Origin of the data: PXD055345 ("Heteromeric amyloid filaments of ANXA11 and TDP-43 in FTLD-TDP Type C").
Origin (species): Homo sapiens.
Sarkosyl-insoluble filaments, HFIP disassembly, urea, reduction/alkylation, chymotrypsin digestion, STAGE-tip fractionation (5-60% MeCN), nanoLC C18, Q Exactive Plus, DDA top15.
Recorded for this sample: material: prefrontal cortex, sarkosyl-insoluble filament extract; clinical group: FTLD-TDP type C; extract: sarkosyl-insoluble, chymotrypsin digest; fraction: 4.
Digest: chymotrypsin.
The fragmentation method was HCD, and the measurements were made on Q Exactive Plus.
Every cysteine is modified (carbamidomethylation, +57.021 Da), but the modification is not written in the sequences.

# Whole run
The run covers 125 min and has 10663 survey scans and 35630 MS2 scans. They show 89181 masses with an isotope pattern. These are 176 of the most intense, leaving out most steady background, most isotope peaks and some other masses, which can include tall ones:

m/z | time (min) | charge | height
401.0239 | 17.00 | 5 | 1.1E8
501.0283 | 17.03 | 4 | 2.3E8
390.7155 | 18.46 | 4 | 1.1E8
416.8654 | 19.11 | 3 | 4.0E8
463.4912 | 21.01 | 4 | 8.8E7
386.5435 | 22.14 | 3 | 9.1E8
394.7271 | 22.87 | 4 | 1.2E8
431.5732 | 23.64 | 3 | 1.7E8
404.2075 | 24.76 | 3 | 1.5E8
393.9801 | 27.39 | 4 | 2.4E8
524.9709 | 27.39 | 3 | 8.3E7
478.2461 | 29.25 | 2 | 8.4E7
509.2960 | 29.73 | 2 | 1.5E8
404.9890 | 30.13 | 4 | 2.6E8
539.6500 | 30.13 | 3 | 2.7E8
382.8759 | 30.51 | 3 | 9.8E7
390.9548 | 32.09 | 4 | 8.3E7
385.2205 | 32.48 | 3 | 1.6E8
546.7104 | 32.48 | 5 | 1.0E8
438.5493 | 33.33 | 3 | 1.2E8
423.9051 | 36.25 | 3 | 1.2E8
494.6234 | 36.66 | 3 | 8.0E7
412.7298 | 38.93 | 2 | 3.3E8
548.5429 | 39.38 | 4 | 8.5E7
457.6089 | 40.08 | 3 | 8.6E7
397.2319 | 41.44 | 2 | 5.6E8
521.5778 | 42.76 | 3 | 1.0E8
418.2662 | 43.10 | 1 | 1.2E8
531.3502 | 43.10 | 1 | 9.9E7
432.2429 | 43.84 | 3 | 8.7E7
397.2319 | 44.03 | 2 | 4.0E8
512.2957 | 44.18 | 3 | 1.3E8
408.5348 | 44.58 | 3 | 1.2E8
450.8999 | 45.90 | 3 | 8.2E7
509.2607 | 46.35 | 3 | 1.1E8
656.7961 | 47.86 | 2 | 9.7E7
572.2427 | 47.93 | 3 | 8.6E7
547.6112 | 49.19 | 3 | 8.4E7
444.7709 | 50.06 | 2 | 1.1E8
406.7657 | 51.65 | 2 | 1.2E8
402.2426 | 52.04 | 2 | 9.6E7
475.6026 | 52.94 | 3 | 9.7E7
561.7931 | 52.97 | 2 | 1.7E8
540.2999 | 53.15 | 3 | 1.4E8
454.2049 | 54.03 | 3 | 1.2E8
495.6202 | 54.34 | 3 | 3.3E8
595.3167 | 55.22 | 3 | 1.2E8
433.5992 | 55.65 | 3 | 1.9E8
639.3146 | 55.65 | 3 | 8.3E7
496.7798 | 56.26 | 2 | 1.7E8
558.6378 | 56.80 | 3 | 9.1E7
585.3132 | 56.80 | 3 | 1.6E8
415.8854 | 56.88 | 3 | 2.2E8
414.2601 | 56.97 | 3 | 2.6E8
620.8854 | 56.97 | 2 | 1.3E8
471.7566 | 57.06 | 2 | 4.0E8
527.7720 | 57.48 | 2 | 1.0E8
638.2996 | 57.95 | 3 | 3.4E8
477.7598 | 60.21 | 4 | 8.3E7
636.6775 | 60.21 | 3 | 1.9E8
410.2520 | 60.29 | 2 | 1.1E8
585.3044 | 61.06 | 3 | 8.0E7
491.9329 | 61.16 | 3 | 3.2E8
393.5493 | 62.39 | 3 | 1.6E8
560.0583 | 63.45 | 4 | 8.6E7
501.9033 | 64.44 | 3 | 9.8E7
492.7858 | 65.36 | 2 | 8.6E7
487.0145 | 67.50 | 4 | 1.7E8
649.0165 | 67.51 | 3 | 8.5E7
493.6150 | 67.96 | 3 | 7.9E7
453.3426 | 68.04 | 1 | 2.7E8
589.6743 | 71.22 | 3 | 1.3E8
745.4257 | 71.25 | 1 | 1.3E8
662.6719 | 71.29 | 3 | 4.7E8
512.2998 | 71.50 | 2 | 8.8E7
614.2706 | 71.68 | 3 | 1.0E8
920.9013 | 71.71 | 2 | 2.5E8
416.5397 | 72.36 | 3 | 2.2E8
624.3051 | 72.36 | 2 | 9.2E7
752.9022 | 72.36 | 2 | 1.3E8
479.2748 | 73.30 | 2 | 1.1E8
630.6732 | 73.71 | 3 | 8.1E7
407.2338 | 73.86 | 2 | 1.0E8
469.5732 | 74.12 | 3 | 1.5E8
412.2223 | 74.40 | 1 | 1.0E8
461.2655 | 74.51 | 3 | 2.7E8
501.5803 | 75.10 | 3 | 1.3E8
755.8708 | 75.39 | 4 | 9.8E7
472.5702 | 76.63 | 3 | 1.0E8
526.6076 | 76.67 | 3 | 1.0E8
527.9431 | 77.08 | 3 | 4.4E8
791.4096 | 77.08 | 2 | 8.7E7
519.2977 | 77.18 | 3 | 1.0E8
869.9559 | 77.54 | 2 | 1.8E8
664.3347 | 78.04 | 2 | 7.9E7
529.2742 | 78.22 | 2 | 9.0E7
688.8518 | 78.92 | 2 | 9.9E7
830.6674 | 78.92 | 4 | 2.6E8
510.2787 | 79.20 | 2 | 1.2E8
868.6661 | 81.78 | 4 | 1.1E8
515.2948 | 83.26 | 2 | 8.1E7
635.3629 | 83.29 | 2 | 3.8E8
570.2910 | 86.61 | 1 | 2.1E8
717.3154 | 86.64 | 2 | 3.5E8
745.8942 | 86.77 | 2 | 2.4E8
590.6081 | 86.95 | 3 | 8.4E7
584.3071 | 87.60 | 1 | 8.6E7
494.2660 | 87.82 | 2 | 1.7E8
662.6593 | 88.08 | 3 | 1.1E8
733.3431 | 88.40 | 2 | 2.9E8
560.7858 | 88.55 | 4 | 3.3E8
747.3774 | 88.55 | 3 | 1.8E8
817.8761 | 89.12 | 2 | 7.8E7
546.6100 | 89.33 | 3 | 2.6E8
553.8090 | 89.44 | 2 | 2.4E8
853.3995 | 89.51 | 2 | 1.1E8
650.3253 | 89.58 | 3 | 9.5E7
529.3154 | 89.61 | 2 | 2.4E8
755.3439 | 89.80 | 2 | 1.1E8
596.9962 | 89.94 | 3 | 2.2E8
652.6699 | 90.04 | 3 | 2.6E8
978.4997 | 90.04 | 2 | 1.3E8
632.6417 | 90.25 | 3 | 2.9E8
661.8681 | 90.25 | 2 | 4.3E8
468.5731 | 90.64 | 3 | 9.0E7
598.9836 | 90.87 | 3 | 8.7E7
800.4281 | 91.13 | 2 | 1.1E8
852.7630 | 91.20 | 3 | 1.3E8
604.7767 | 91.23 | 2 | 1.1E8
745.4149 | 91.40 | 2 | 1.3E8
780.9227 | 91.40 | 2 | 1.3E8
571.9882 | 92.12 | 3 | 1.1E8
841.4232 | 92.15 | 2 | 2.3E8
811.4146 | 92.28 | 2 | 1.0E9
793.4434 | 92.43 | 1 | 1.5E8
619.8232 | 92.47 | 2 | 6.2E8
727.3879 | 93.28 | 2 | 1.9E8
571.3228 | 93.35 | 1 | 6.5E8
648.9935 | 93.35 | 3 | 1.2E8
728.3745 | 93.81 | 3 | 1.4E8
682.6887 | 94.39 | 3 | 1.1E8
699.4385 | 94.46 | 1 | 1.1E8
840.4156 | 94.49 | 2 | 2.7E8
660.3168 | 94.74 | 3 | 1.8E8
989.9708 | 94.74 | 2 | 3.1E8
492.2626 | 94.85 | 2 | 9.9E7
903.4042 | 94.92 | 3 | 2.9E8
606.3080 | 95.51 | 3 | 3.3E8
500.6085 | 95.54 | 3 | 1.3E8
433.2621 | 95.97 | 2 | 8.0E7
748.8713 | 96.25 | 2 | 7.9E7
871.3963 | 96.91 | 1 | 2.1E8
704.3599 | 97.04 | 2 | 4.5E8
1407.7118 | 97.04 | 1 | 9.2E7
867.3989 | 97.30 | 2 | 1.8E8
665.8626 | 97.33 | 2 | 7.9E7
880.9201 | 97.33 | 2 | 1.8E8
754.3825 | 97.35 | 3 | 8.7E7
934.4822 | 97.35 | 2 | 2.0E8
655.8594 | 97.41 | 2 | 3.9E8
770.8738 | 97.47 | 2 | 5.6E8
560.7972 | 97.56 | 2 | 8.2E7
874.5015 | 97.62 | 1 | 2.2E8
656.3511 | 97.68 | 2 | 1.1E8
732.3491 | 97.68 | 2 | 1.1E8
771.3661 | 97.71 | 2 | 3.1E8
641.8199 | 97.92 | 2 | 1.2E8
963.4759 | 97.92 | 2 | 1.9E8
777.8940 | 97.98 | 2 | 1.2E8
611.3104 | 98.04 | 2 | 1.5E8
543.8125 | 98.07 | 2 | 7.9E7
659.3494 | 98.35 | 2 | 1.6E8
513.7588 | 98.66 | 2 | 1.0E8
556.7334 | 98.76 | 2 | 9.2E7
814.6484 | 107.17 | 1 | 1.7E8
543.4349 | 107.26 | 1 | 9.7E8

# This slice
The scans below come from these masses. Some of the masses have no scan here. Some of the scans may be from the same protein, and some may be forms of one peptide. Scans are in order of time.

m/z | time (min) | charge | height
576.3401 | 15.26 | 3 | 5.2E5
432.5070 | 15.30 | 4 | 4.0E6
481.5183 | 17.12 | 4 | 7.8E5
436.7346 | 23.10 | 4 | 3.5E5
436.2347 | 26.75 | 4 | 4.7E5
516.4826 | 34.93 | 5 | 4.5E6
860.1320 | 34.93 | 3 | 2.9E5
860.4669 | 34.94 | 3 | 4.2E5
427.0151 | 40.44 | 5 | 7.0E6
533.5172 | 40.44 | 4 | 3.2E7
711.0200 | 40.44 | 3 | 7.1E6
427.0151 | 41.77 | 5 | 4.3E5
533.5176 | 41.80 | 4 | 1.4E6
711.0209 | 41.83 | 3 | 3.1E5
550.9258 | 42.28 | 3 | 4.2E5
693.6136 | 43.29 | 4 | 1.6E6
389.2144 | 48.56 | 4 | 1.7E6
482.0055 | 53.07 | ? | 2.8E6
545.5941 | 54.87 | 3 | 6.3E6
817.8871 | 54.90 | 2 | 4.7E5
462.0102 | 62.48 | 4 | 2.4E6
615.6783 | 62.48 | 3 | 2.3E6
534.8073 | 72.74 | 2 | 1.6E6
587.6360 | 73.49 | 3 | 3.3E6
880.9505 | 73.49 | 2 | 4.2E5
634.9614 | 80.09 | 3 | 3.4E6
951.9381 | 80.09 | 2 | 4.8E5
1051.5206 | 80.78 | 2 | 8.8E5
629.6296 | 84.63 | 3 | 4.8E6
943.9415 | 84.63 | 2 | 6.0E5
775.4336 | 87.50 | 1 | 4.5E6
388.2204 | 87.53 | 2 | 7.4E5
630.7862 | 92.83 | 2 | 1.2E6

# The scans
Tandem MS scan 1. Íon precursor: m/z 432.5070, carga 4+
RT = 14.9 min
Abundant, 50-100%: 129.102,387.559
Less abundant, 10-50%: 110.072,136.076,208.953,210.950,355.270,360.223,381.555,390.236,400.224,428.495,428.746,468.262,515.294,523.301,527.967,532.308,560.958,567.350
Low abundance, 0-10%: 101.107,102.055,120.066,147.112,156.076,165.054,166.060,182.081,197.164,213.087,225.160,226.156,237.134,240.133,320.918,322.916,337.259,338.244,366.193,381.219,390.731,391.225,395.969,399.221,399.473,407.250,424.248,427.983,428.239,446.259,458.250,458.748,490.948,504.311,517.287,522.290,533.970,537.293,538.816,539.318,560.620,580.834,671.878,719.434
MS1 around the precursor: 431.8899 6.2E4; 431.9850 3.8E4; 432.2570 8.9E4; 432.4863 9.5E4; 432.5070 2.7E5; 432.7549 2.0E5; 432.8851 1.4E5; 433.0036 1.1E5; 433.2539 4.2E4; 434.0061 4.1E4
Putative peptide: KLIPDPKSESKQKTK
Assignment confidence: 99%
Peak identities: 129.102 y1-H2O, 387.559 y10 3+, 567.350 b5, 532.308 y9 2+, 355.270 b3, 468.262 y8 2+, 360.223 y6 2+, 523.301 y9-H2O 2+, 225.160 b2-NH3, 338.244 b3-NH3, 580.834 y10 2+, 337.259 b3-H2O, 102.055 imm E, 458.250 y12 3+, 504.311 y4, 147.112 y1, 719.434 y6, 101.107 a1

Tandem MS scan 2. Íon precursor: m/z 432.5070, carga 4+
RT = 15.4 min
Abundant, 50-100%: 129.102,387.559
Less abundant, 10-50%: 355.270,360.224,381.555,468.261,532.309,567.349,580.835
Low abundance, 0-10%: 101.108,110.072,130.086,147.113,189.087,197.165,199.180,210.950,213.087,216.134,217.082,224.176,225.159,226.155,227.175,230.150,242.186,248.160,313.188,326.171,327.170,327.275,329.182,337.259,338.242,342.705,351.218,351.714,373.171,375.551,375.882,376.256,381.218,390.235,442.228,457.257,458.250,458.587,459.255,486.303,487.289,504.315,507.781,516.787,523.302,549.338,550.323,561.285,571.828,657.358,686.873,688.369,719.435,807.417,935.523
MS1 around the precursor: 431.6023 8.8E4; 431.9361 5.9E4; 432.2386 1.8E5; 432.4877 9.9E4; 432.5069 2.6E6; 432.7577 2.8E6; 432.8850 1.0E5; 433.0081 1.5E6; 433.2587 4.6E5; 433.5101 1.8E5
The same precursor as scan 1. Shared peaks include that scan's y4, y6, y6 2+, y8 2+, y9 2+, y10 2+, y10 3+ and y12 3+.
Putative peptide: KLIPDPKSESKQKTK
Assignment confidence: 99%
Peak identities: 387.559 y10 3+, 129.102 y1-H2O, 567.349 b5, 468.261 y8 2+, 355.270 b3, 532.309 y9 2+, 360.224 y6 2+, 580.835 y10 2+, 225.159 b2-NH3, 226.155 internal PK, 338.242 b3-NH3, 337.259 b3-H2O, 326.171 internal IPD, 213.087 internal PD, 523.302 y9-H2O 2+, 199.180 internal LI-CO, 504.315 y4, 459.255 y8-H2O 2+, 686.873 y12 2+, 550.323 b5-NH3, 147.113 y1, 248.160 y2, 442.228 internal PKSE, 458.587 y12 3+ 13C, 487.289 y4-NH3, 458.250 y12 3+, 130.086 y1-NH3, 351.218 y6-H2O 2+, 935.523 y8, 227.175 internal LI, 101.108 a1, 327.275 a3, 486.303 y4-H2O, 230.150 y2-H2O, 376.256 y3, 657.358 internal PKSESK, 242.186 b2, 216.134 internal KS, 719.435 y6, 217.082 internal SE, 571.828 y10-H2O 2+, 224.176 b2-H2O, 313.188 internal PKS, 351.714 y6-NH3 2+, 549.338 b5-H2O, 189.087 internal SE-CO

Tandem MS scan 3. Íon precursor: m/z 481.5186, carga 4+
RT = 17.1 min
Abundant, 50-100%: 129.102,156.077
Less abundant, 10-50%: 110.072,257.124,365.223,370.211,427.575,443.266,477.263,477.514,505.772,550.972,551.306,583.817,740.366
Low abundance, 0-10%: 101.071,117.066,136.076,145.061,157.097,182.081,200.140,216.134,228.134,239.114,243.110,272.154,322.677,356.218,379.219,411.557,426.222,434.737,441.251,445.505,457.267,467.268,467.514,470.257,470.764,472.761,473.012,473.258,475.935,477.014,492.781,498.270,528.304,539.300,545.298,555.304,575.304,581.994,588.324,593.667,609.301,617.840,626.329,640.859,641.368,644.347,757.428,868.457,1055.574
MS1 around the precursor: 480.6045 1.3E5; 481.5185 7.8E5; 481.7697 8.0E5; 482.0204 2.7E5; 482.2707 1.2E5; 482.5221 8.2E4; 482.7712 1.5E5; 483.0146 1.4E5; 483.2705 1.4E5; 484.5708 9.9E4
Putative peptide: GSKNRTIGVAAKNQQITH
Assignment confidence: 99%
Peak identities: 129.102 internal GV-CO, 156.077 y1, 110.072 imm H, 257.124 y2, 477.263 p-NH3 4+, 505.772 y9 2+, 551.306 y15 3+ 13C, 477.514 p-NH3 4+ 13C, 583.817 y11 2+, 370.211 y3, 740.366 y6, 550.972 y15 3+, 239.114 y2-H2O, 470.257 y8 2+, 609.301 y5-NH3, 117.066 a2, 492.781 b10 2+, 593.667 y16 3+, 200.140 internal AK, 475.935 b14 3+, 528.304 b11 2+, 457.267 b9 2+, 322.677 b6 2+, 434.737 y7 2+, 228.134 internal GVA, 145.061 b2, 101.071 imm Q, 626.329 y5, 445.505 y16 4+, 477.014 p-H2O 4+, 379.219 b7 2+, 644.347 b6, 555.304 y10 2+, 640.859 b13-NH3 2+, 868.457 y7, 272.154 b5 2+, 757.428 b7, 157.097 internal GV, 216.134 internal SK, 498.270 y4, 575.304 y11-NH3 2+, 426.222 y7-NH3 2+, 243.110 internal NQ

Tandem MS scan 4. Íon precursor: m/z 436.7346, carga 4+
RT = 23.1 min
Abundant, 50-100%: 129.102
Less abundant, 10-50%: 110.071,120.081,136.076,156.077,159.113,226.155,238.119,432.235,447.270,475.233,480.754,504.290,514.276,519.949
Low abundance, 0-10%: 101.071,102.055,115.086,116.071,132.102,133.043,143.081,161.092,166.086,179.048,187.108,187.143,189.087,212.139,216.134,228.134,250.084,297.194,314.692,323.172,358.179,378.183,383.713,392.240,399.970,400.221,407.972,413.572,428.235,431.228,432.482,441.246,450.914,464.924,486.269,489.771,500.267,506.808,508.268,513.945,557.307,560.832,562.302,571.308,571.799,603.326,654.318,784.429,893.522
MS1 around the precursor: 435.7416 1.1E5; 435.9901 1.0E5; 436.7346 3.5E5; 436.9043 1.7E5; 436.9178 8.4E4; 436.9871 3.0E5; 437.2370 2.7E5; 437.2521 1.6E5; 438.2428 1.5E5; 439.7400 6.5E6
Putative peptide: ERKEIQPPYKPKAC
Assignment confidence: 99%
Peak identities: 475.233 y4, 480.754 y8 2+, 136.076 imm Y, 238.119 y4 2+, 432.235 p-H2O 4+, 441.246 b7 2+, 571.308 b9 2+, 179.048 y1, 784.429 b6, 297.194 internal PKA, 489.771 b8 2+, 250.084 y2, 432.482 p-NH3 4+, 102.055 a1, 378.183 y3, 323.172 internal QPP, 603.326 y5, 562.302 b9-H2O 2+, 486.269 internal PPYK, 133.043 imm C(cam), 383.713 b6-H2O 2+, 101.071 imm Q

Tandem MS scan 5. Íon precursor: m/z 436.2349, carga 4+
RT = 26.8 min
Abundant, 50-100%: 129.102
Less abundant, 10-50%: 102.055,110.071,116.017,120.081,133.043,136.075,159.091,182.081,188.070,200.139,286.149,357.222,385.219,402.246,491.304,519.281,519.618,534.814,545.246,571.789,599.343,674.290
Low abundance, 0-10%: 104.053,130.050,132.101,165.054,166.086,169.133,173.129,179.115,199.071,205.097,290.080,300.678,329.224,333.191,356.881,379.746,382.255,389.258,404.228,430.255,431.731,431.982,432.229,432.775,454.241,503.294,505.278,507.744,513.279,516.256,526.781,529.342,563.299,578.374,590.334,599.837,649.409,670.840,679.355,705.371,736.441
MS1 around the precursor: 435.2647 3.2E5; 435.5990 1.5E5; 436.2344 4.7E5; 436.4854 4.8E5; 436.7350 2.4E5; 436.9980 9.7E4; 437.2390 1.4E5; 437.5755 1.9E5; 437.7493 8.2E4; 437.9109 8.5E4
Putative peptide: REVCESPRKPVAKW
Assignment confidence: 99%
Peak identities: 385.219 b3, 159.091 imm W, 571.789 b9 2+, 286.149 b2, 133.043 imm C(cam), 491.304 y8 2+, 545.246 b4, 674.290 b5, 534.814 y9 2+, 200.139 internal AK, 102.055 imm E, 357.222 a3, 599.343 y10 2+, 513.279 b13 3+, 431.982 p-NH3 4+, 404.228 y3, 705.371 b12 2+, 205.097 y1, 431.731 p-H2O 4+, 333.191 y2, 300.678 y5 2+, 590.334 y10-H2O 2+, 382.255 internal PRK, 290.080 internal CE, 670.840 y11-NH3 2+, 649.409 internal PRKPVA, 679.355 y11 2+, 578.374 internal PRKPV, 503.294 y4, 507.744 b8 2+, 356.881 y9 3+

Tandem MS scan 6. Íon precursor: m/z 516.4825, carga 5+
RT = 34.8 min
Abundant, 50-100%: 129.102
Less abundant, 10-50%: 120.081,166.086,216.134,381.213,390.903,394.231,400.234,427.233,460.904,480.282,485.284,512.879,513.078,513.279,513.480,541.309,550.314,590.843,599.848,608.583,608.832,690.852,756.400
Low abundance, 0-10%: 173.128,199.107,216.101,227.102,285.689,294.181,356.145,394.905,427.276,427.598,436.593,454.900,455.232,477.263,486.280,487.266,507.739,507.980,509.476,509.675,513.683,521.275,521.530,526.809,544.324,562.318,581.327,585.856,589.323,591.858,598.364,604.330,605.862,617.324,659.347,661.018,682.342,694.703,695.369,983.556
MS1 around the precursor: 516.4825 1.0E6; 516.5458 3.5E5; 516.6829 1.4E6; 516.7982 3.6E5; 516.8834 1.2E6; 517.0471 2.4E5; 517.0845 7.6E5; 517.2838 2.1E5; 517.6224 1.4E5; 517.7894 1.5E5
Putative peptide: ERAKISQGTKVPEEKTTNTVSKF
Assignment confidence: 99%
Peak identities: 550.314 b10 2+, 120.081 imm F, 460.904 y12 3+, 599.848 b11 2+, 690.852 y12 2+, 216.134 internal SK, 513.078 p-NH3 5+, 427.233 b8-NH3 2+, 513.279 y9 2+, 166.086 y1, 381.213 y3, 590.843 b11-H2O 2+, 400.234 b11 3+, 541.309 b10-H2O 2+, 485.284 b4, 512.879 p-H2O 5+, 480.282 y4, 294.181 y2, 477.263 b9-H2O 2+, 682.342 y12-NH3 2+, 695.369 y6, 581.327 y5, 227.102 internal PE, 598.364 b5, 661.018 y18 3+, 356.145 internal PEE, 199.107 internal PE-CO

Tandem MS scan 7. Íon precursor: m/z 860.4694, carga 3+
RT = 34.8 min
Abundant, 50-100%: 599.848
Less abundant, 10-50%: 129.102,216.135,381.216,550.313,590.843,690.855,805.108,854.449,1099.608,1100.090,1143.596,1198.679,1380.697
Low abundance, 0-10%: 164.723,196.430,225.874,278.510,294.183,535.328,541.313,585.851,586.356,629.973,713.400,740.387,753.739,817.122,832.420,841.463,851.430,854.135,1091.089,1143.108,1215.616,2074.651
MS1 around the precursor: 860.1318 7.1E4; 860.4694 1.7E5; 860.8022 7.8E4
Putative peptide: ERAKISQGTKVPEEKTTNTVSKF selected as M+1
Assignment confidence: 60%
Next best: other, probability 40%
Peak identities: 599.848 b11 2+, 1380.697 y12, 590.843 b11-H2O 2+, 550.313 b10 2+, 690.855 y12 2+, 381.216 y3, 216.135 internal SK, 1198.679 b11, 854.449 p-NH3 3+, 854.135 p-H2O 3+, 841.463 b15 2+, 541.313 b10-H2O 2+, 740.387 y13 2+, 1143.108 b21 2+, 817.122 y22 3+, 294.183 y2

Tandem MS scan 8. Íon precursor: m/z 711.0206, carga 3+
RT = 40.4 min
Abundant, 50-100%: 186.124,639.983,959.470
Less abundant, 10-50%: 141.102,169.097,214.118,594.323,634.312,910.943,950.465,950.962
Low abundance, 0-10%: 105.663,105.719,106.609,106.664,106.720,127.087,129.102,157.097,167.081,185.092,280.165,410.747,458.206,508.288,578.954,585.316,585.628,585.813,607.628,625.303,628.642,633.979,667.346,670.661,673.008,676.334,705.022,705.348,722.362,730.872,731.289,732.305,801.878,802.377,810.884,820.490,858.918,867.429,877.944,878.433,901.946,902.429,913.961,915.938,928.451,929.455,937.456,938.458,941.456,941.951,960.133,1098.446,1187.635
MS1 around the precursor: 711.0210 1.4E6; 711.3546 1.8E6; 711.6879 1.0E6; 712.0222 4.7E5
Putative peptide: NVPSLCGTDHTERRGRIY
Assignment confidence: 90%
Peak identities: 639.983 y16 3+, 186.124 a2, 959.470 y16 2+, 594.323 y9 2+, 950.962 y16-NH3 2+, 214.118 b2, 950.465 y16-H2O 2+, 910.943 y15 2+, 810.884 y13 2+, 867.429 y14 2+, 705.348 p-NH3 3+, 730.872 y12 2+, 585.813 y9-NH3 2+, 902.429 y15-NH3 2+, 185.092 internal PS, 410.747 y6 2+, 1187.635 y9, 802.377 y13-NH3 2+, 673.008 y17 3+, 585.316 y9-H2O 2+, 157.097 internal PS-CO, 901.946 y15-H2O 2+, 858.918 y14-NH3 2+, 705.022 p-H2O 3+, 820.490 y6, 167.081 internal PS-H2O, 607.628 y15 3+, 508.288 y4, 801.878 y13-H2O 2+, 722.362 y12-NH3 2+, 458.206 internal PSLC

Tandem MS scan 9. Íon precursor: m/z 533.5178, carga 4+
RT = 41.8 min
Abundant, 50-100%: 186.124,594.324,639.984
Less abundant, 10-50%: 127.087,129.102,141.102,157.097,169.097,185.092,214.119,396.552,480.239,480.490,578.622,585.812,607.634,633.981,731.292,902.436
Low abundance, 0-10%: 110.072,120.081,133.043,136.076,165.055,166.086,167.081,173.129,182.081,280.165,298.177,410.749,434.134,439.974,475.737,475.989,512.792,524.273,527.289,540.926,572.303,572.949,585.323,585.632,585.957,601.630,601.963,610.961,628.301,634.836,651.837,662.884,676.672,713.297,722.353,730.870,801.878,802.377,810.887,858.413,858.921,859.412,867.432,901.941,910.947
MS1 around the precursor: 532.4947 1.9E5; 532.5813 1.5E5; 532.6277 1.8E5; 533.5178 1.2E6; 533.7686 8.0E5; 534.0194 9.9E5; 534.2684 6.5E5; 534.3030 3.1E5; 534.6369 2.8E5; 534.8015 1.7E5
The same neutral mass as scan 8, in a different charge state. The peaks in common include scan 8's y6 2+, y9 2+, y12 2+, y13 2+, y14 2+, y15 2+, y15 3+ and y16 3+.
Putative peptide: NVPSLCGTDHTERRGRIY
Assignment confidence: 99%
Peak identities: 186.124 a2, 639.984 y16 3+, 594.324 y9 2+, 480.239 y16 4+, 607.634 y15 3+, 480.490 y16 4+ 13C, 214.119 b2, 585.812 y9-NH3 2+, 578.622 y14 3+, 185.092 internal PS, 157.097 internal PS-CO, 396.552 y9 3+, 902.436 y15-NH3 2+, 810.887 y13 2+, 910.947 y15 2+, 110.072 imm H, 182.081 y1, 802.377 y13-NH3 2+, 136.076 imm Y, 867.432 y14 2+, 540.926 y13 3+, 901.941 y15-H2O 2+, 410.749 y6 2+, 585.323 y9-H2O 2+, 730.870 y12 2+, 651.837 y10 2+, 280.165 internal PSL-H2O, 167.081 internal PS-H2O, 722.353 y12-NH3 2+, 858.921 y14-NH3 2+, 801.878 y13-H2O 2+, 298.177 internal PSL, 434.134 internal CGTD, 133.043 imm C(cam)

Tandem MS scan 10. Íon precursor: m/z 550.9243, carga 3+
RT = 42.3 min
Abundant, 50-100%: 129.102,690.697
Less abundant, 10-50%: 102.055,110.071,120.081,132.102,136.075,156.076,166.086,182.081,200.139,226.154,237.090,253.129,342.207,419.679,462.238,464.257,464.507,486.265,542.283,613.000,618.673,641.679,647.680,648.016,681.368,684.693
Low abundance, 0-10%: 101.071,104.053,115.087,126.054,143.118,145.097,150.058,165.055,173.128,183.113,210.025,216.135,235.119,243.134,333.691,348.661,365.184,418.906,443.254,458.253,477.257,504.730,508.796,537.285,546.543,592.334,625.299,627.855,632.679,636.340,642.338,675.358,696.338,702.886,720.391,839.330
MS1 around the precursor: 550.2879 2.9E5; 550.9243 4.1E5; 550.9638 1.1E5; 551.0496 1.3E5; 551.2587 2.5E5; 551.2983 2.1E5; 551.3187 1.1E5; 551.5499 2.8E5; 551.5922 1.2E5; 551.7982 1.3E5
Putative peptide: QSIM(+15.99)EHNVAYPKSM
Assignment confidence: 90%
Peak identities: 110.071 imm H, 136.075 imm Y, 462.238 y4, 102.055 imm E, 419.679 b7-H2O 2+, 237.090 y2, 625.299 y5, 696.338 y6, 504.730 b9-H2O 2+, 101.071 a1, 104.053 imm M, 150.058 y1, 365.184 y3, 839.330 b7-NH3

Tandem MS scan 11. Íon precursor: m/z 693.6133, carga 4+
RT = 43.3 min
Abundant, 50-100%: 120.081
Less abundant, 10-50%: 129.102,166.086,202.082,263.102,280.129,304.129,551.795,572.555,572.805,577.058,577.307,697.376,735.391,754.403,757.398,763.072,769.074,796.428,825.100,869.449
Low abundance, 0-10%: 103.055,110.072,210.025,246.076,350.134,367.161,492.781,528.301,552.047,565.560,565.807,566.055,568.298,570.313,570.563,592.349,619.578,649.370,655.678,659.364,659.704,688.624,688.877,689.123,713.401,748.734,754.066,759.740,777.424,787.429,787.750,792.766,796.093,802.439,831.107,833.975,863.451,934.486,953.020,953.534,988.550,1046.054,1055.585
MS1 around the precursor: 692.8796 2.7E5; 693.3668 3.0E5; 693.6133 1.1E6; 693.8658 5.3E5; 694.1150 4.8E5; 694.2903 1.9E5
Putative peptide: GSKNRTIGVAAKNQQITHANNTVSNF selected as M+1
Assignment confidence: 80%
Next best: GSKNRTIGVAAKNQQITHAN(+0.98)NTVSNF, probability 15%
The extra dalton could be deamidation or an isotope peak.
Peak identities for the leading candidate: 120.081 imm F, 769.074 b22 3+, 166.086 y1, 735.391 b21 3+, 202.082 internal SN, 280.129 y2, 263.102 y2-NH3, 697.376 b20 3+, 367.161 y3, 350.134 y3-NH3, 592.349 b12 2+, 659.704 b19 3+ 13C, 492.781 b10 2+, 833.975 b16 2+, 777.424 b15 2+, 831.107 b24 3+, 1055.585 b11, 528.301 b11 2+, 988.550 b19 2+, 659.364 b19 3+, 713.401 b14 2+, 110.072 imm H, 953.020 b18 2+, 649.370 b13 2+

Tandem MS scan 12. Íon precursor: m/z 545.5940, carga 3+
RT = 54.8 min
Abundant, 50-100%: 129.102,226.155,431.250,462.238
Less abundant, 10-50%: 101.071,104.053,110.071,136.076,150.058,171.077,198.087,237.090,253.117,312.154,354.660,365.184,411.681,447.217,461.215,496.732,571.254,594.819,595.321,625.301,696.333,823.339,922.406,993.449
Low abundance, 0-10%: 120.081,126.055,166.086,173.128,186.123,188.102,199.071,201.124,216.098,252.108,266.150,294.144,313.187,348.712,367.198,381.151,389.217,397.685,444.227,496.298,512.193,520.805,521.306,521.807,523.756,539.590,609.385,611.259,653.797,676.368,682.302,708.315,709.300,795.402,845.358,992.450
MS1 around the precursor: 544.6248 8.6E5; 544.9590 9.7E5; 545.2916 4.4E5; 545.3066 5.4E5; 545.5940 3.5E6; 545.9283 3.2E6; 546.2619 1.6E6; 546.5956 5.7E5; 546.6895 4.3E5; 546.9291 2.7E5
Compared with scan 10, the neutral mass is about 15.99 Da lighter. The peaks in common include scan 10's y1, y2, y3, y4, y5 and y6.
Putative peptide: QSIMEHNVAYPKSM
Assignment confidence: 99%
Peak identities: 226.155 internal PK, 462.238 y4, 136.076 imm Y, 411.681 b7-H2O 2+, 237.090 y2, 110.071 imm H, 625.301 y5, 823.339 b7-NH3, 496.732 b9-H2O 2+, 354.660 b6-H2O 2+, 461.215 b8-H2O 2+, 696.333 y6, 150.058 y1, 922.406 b8-NH3, 365.184 y3, 101.071 a1, 104.053 imm M, 993.449 b9-NH3, 571.254 b5-H2O, 312.154 b3-NH3, 198.087 b2-H2O, 389.217 internal YPK, 444.227 y4-H2O, 313.187 internal PKS, 653.797 y11 2+, 539.590 p-H2O 3+, 173.128 internal SI-CO, 201.124 internal SI, 795.402 y7, 188.102 a2, 252.108 internal HN, 708.315 b6-H2O, 216.098 b2, 523.756 y9 2+, 381.151 internal EHN, 709.300 b6-NH3, 512.193 internal MEHN, 199.071 b2-NH3, 992.450 b9-H2O

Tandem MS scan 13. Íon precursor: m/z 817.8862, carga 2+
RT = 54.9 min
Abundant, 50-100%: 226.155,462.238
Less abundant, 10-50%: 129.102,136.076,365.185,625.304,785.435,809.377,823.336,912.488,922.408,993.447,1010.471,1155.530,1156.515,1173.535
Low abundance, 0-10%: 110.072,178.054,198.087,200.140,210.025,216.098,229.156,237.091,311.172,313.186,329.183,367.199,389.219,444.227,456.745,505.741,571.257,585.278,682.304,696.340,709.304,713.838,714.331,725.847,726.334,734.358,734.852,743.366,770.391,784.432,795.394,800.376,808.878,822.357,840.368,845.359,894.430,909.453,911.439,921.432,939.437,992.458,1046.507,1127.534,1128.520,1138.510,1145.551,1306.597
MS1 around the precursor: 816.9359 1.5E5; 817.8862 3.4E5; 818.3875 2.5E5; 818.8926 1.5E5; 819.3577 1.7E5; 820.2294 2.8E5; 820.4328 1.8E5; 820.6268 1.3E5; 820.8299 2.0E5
Same neutral mass as scan 12, in a different charge state and at about the same time. Shared peaks include scan 12's b2, y2, y3, y4, y5 and y6.
Putative peptide: QSIMEHNVAYPKSM
Assignment confidence: 99%
Peak identities: 226.155 internal PK, 462.238 y4, 1156.515 b10-NH3, 993.447 b9-NH3, 1173.535 b10, 1010.471 b9, 809.377 p-NH3 2+, 1155.530 b10-H2O, 922.408 b8-NH3, 365.185 y3, 823.336 b7-NH3, 625.304 y5, 136.076 imm Y, 808.878 p-H2O 2+, 313.186 internal PKS, 311.172 b3-H2O, 216.098 b2, 992.458 b9-H2O, 1046.507 y9, 939.437 b8, 329.183 b3, 389.219 internal YPK, 444.227 y4-H2O, 734.852 b13-NH3 2+, 696.340 y6, 110.072 imm H, 198.087 b2-H2O, 734.358 b13-H2O 2+, 237.091 y2, 709.304 b6-NH3, 909.453 y8, 921.432 b8-H2O, 1306.597 y11, 840.368 b7, 822.357 b7-H2O, 726.334 b6, 911.439 a8, 743.366 b13 2+, 571.257 b5-H2O, 505.741 b9 2+

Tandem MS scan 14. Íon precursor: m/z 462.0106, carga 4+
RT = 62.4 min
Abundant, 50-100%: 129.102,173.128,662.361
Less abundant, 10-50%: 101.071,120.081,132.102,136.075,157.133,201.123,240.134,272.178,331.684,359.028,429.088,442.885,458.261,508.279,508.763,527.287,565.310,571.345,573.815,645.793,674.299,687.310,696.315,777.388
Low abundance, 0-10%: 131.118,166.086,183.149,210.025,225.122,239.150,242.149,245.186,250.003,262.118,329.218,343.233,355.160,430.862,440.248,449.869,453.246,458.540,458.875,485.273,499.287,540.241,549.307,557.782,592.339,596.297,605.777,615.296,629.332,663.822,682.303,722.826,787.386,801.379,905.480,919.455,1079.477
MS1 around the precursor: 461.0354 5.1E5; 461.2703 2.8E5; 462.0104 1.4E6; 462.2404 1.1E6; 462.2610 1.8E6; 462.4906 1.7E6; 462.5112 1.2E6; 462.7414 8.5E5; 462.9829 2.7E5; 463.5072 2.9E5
Putative peptide: SLKEIQLQKDPGYRGL
Assignment confidence: 99%
Peak identities: 662.361 y6, 173.128 a2, 132.102 y1, 136.075 imm Y, 458.261 b4, 565.310 y5, 331.684 y6 2+, 508.763 y9-NH3 2+, 101.071 imm Q, 571.345 b5, 777.388 y7, 201.123 b2, 573.815 y10 2+, 629.332 y11-NH3 2+, 905.480 y8, 440.248 b4-H2O, 592.339 b10 2+, 485.273 internal LQKD, 242.149 internal IQ, 453.246 y8 2+, 499.287 internal KEIQ, 329.218 b3

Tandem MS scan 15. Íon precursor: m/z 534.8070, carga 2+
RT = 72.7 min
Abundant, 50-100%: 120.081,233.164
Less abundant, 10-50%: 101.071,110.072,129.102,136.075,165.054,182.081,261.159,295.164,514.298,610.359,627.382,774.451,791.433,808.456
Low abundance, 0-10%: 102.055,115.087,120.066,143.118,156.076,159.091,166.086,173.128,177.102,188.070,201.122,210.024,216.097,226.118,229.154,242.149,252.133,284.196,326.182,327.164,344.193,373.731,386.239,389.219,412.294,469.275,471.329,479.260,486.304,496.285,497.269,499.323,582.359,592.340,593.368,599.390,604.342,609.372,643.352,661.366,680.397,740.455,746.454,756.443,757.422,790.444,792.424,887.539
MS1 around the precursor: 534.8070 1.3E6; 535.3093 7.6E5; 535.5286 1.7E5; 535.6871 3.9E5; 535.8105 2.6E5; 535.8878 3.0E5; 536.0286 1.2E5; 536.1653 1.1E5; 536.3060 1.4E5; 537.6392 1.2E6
Putative peptide: FLQSKGIIY
Assignment confidence: 99%
Peak identities: 120.081 imm F, 233.164 a2, 182.081 y1, 136.075 imm Y, 774.451 b7, 261.159 b2, 101.071 imm Q, 808.456 y7, 791.433 y7-NH3, 295.164 y2, 680.397 y6, 661.366 b6, 790.444 y7-H2O, 389.219 b3, 746.454 a7, 412.294 internal KGII, 386.239 internal SKGI, 326.182 internal QSK-H2O, 887.539 b8, 756.443 b7-H2O, 593.368 y5, 643.352 b6-H2O, 344.193 internal QSK, 284.196 internal GII, 757.422 b7-NH3, 242.149 internal LQ, 216.097 internal QS, 604.342 b5

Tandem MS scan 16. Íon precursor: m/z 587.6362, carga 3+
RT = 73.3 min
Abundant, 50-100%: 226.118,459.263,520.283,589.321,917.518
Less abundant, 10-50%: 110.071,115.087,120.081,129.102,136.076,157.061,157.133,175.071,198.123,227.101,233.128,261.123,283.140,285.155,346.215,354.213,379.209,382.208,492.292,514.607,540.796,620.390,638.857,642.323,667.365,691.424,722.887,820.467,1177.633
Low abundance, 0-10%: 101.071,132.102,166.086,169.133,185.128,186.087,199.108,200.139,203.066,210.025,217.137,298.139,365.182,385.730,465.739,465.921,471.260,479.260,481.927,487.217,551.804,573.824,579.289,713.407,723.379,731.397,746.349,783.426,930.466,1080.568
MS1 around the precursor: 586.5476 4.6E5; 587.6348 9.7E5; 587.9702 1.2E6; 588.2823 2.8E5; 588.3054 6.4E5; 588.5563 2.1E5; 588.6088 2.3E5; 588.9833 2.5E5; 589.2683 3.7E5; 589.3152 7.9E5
Putative peptide: SDPQGVPYPEAKIGRF
Assignment confidence: 99%
Peak identities: 459.263 y8 2+, 589.321 y10 2+, 917.518 y8, 520.283 y14 3+, 226.118 internal PQ, 233.128 internal PY-CO, 1177.633 y10, 382.208 internal PQGV, 283.140 internal PQG, 261.123 internal PY, 691.424 y6, 492.292 y4, 667.365 y12 2+, 120.081 imm F, 136.076 imm Y, 642.323 internal PQGVPY, 346.215 y6 2+, 540.796 y9 2+, 285.155 internal QGV, 198.123 internal PQ-CO, 379.209 y3, 620.390 y5, 175.071 a2, 227.101 internal PE, 722.887 y13-NH3 2+, 820.467 y7, 638.857 y11 2+, 203.066 b2, 479.260 internal PQGVP, 199.108 internal PE-CO, 101.071 imm Q, 166.086 y1, 731.397 y13 2+, 200.139 internal AK, 298.139 internal PEA, 186.087 internal QG, 487.217 internal PYPE

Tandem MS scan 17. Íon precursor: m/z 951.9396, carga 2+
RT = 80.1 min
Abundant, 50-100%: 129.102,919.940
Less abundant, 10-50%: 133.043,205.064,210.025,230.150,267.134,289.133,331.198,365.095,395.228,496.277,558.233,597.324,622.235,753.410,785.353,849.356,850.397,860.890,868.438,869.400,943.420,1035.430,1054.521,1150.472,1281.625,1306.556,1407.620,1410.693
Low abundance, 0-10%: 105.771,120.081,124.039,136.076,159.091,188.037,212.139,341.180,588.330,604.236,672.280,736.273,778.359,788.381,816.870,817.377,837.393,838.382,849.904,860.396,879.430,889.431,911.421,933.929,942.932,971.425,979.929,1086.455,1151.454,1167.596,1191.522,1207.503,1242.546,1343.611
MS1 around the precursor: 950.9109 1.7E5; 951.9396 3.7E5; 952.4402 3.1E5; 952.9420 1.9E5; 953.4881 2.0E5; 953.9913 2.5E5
Putative peptide: GM(+15.99)CKENIWDGVTTKTF
Assignment confidence: 99%
Peak identities: 919.940 p-CH4SO 2+, 230.150 internal TK, 1054.521 y9, 753.410 y7, 597.324 y5, 849.356 b7, 395.228 y3, 289.133 internal CK, 1306.556 b11, 331.198 internal TTK, 1410.693 y12, 496.277 y4, 943.420 p-NH3 2+, 1150.472 b9, 868.438 y8, 869.400 b15 2+, 205.064 b2, 133.043 imm C(cam), 622.235 b5, 365.095 b3, 1407.620 b12, 267.134 y2, 1035.430 b8, 1281.625 y11, 558.233 b5-CH4SO, 860.890 b15-NH3 2+, 736.273 b6, 849.904 y14 2+, 942.932 p-H2O 2+, 159.091 imm W, 604.236 b10 2+, 1167.596 y10, 212.139 internal TK-H2O, 1343.611 b12-CH4SO, 1207.503 b10, 860.396 b15-H2O 2+, 120.081 imm F, 672.280 b6-CH4SO

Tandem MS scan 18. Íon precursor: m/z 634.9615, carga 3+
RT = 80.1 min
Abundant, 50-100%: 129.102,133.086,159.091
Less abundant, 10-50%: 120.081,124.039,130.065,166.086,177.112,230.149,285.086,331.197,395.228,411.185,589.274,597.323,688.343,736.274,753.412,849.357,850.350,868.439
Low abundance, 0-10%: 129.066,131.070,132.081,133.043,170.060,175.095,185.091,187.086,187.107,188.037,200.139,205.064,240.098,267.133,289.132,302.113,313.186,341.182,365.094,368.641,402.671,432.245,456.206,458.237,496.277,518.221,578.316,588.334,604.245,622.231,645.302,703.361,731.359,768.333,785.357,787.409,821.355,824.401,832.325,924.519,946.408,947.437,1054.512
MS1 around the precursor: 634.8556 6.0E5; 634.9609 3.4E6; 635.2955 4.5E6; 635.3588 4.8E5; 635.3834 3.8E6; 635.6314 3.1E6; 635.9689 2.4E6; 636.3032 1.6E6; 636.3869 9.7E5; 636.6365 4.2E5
The same neutral mass as scan 17, in a different charge state and at about the same time. The peaks in common include that scan's b10 2+, y2, y3, y4, y5, y7, y8 and y9.
Putative peptide: GM(+15.99)CKENIWDGVTTKTF
Assignment confidence: 99%
Peak identities: 159.091 imm W, 849.357 b7, 597.323 y5, 736.274 b6, 868.439 y8, 331.197 internal TTK, 753.412 y7, 395.228 y3, 120.081 imm F, 166.086 y1, 496.277 y4, 785.357 b7-CH4SO, 267.133 y2, 432.245 internal TTKT, 205.064 b2, 1054.512 y9, 832.325 b7-NH3, 133.043 imm C(cam), 313.186 internal TTK-H2O, 604.245 b10 2+, 622.231 b5, 365.094 b3, 368.641 b6 2+, 518.221 b8 2+

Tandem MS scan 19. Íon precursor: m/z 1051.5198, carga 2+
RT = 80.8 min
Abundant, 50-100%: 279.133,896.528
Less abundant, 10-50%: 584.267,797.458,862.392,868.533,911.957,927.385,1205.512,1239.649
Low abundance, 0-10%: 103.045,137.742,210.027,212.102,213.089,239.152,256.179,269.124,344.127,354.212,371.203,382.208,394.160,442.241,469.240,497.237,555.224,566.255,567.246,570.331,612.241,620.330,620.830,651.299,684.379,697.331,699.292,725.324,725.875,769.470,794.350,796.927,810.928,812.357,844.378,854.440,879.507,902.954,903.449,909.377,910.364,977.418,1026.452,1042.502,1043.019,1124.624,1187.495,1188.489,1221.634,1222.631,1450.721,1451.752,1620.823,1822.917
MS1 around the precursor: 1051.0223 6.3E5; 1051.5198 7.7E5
Putative peptide: VRDAKNLVPMDPNGLSDPY selected as M+1
Assignment confidence: 99%
Peak identities: 896.528 b8, 279.133 y2, 1239.649 b11, 868.533 a8, 1205.512 y11, 584.267 internal PNGLSD, 862.392 y8, 911.957 b17 2+, 797.458 b7, 1822.917 b17, 344.127 internal PMD, 394.160 y3, 371.203 b3, 382.208 internal PNGL, 1124.624 b10, 769.470 a7, 570.331 b5, 903.449 b17-NH3 2+, 810.928 b15 2+, 269.124 internal PNG, 879.507 b8-NH3, 469.240 internal PNGLS, 555.224 internal PMDPN, 212.102 internal PN, 684.379 b6, 1222.631 b11-NH3, 612.241 internal PMDPNG, 256.179 b2, 977.418 y9, 1188.489 y11-NH3, 902.954 b17-H2O 2+, 844.378 y8-H2O, 1221.634 b11-H2O, 1042.502 p-NH3 2+, 620.830 b11 2+ 13C, 239.152 b2-NH3, 1187.495 y11-H2O, 620.330 b11 2+, 442.241 b4, 854.440 b16 2+, 725.875 b13 2+, 651.299 y6

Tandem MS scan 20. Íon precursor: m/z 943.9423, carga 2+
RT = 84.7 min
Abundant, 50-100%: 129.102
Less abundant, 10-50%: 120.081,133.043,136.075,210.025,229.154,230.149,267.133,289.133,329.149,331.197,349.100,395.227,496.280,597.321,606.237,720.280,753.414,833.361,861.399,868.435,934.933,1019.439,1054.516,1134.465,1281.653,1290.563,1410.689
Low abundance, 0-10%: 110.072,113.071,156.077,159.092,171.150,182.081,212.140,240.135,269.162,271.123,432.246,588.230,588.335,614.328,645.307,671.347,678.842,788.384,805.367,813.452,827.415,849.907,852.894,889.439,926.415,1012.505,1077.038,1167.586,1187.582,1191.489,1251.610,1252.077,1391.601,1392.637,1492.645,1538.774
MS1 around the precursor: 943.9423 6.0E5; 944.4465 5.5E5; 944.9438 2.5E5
Compared with scan 18, this peptide measures about 15.99 Da lighter. Shared peaks include scan 18's y2, y3, y4, y5, y7, y8 and y9. Shifted by that mass: that scan's b3 to 349.100, b5 to 606.237, b6 to 720.280, b7 to 833.361.
Putative peptide: GMCKENIWDGVTTKTF
Assignment confidence: 99%
Peak identities: 230.149 internal TK, 833.361 b7, 120.081 imm F, 1054.516 y9, 133.043 imm C(cam), 289.133 internal CK, 349.100 b3, 597.321 y5, 395.227 y3, 331.197 internal TTK, 606.237 b5, 753.414 y7, 720.280 b6, 1290.563 b11, 1134.465 b9, 861.399 b15 2+, 496.280 y4, 1281.653 y11, 868.435 y8, 1410.689 y12, 267.133 y2, 934.933 p-H2O 2+, 1019.439 b8, 849.907 y14 2+, 852.894 b15-NH3 2+, 588.230 b5-H2O, 159.092 imm W, 1538.774 y13, 805.367 a7, 432.246 internal TTKT, 1492.645 b13, 1167.586 y10, 1391.601 b12, 1191.489 b10, 212.140 internal TK-H2O

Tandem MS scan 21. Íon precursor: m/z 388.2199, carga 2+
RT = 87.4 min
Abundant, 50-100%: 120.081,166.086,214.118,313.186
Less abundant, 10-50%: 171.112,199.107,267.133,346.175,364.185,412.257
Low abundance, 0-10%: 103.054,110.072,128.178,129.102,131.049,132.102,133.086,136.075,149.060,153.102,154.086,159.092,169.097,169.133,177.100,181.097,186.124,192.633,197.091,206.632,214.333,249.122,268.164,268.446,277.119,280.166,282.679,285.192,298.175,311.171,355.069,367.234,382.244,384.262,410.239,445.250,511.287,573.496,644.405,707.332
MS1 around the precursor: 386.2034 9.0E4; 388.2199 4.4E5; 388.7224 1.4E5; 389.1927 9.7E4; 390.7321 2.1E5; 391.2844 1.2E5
Putative peptide: VNVVPTF
Assignment confidence: 90%
Peak identities: 120.081 imm F, 214.118 b2, 313.186 b3, 166.086 y1, 346.175 y3-H2O, 199.107 internal PT, 364.185 y3, 412.257 b4, 267.133 y2, 171.112 internal PT-CO, 410.239 internal NVVP, 186.124 a2, 197.091 b2-NH3, 285.192 a3, 181.097 internal PT-H2O, 384.262 a4, 298.175 internal VPT, 249.122 y2-H2O, 280.166 internal VPT-H2O

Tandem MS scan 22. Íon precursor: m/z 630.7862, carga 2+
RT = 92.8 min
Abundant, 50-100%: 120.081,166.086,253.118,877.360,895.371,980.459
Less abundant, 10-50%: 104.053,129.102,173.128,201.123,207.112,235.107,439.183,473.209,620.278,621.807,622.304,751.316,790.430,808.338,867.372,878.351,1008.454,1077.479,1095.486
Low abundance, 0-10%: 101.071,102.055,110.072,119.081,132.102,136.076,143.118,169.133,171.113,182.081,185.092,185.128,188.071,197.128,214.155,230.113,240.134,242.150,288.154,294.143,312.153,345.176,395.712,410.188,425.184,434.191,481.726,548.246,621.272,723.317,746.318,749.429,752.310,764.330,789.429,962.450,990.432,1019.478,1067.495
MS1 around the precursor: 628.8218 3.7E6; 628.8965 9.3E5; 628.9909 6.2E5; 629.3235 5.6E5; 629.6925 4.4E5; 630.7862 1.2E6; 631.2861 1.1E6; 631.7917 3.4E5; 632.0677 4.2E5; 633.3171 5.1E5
Putative peptide: SRNDFMGSLSF
Assignment confidence: 99%
Peak identities: 166.086 y1, 253.118 y2, 120.081 imm F, 895.371 b8, 980.459 a9, 877.360 b8-H2O, 1008.454 b9, 751.316 b6, 201.123 internal SL, 808.338 b7, 104.053 imm M, 473.209 b4, 620.278 b5, 878.351 b8-NH3, 1095.486 b10, 235.107 y2-H2O, 867.372 a8, 1077.479 b10-H2O, 439.183 b8-H2O 2+, 173.128 internal SL-CO, 1067.495 a10, 548.246 b10 2+, 345.176 internal GSLS, 288.154 internal SLS

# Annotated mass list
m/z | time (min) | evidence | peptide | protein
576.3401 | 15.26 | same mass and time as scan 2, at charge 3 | KLIPDPKSESKQKTK | PRKCB
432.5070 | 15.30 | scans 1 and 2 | KLIPDPKSESKQKTK | PRKCB
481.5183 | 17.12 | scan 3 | GSKNRTIGVAAKNQQITH | HSPH1
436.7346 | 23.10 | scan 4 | ERKEIQPPYKPKAC | a variant or close relative of PRKCB
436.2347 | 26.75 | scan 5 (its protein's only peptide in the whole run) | REVCESPRKPVAKW | SYT11 (rests on one peptide)
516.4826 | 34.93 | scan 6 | ERAKISQGTKVPEEKTTNTVSKF | PRKCB
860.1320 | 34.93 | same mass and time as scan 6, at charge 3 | ERAKISQGTKVPEEKTTNTVSKF | PRKCB
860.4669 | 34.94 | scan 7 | ERAKISQGTKVPEEKTTNTVSKF selected as M+1 (uncertain) | PRKCB, if the peptide is right
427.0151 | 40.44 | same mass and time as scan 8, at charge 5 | NVPSLCGTDHTERRGRIY | PRKCB
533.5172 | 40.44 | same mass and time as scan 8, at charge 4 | NVPSLCGTDHTERRGRIY | PRKCB
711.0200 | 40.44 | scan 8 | NVPSLCGTDHTERRGRIY | PRKCB
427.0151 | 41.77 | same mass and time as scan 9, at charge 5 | NVPSLCGTDHTERRGRIY | PRKCB
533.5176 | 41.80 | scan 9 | NVPSLCGTDHTERRGRIY | PRKCB
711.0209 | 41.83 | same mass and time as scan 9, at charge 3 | NVPSLCGTDHTERRGRIY | PRKCB
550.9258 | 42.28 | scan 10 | QSIM(+15.99)EHNVAYPKSM | PRKCB
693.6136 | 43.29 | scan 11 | GSKNRTIGVAAKNQQITHANNTVSNF selected as M+1 (uncertain) | HSPH1
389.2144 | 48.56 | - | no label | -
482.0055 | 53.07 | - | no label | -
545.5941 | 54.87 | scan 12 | QSIMEHNVAYPKSM | PRKCB
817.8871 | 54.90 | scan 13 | QSIMEHNVAYPKSM | PRKCB
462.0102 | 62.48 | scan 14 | SLKEIQLQKDPGYRGL | CDK18
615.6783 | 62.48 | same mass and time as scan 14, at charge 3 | SLKEIQLQKDPGYRGL | CDK18
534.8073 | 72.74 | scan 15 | FLQSKGIIY | PRKCB
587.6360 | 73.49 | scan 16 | SDPQGVPYPEAKIGRF | HSPH1
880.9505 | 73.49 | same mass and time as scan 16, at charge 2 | SDPQGVPYPEAKIGRF | HSPH1
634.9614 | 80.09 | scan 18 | GM(+15.99)CKENIWDGVTTKTF | PRKCB
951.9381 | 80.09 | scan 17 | GM(+15.99)CKENIWDGVTTKTF | PRKCB
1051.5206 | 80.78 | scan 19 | VRDAKNLVPMDPNGLSDPY selected as M+1 | PRKCB
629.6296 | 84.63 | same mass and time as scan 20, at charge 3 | GMCKENIWDGVTTKTF | PRKCB
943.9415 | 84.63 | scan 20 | GMCKENIWDGVTTKTF | PRKCB
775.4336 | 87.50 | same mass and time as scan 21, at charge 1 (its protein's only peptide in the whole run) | VNVVPTF | FAU (rests on one peptide)
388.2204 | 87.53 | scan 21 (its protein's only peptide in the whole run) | VNVVPTF | FAU (rests on one peptide)
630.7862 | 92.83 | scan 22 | SRNDFMGSLSF | PRKCB

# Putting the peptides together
- Scans 1, 2, 4, 6, 8, 9, 10, 12, 13, 15, 17, 18, 19, 20 and 22: 9 peptides of Protein kinase C beta type (PRKCB, P05771) or of its close relatives. Scan 7 may belong here too.
- Scans 3, 11 and 16: 3 peptides of Heat shock protein 105 kDa (HSPH1, Q92598). These scans cover residues 42-67 and 447-462 of its 858 residues.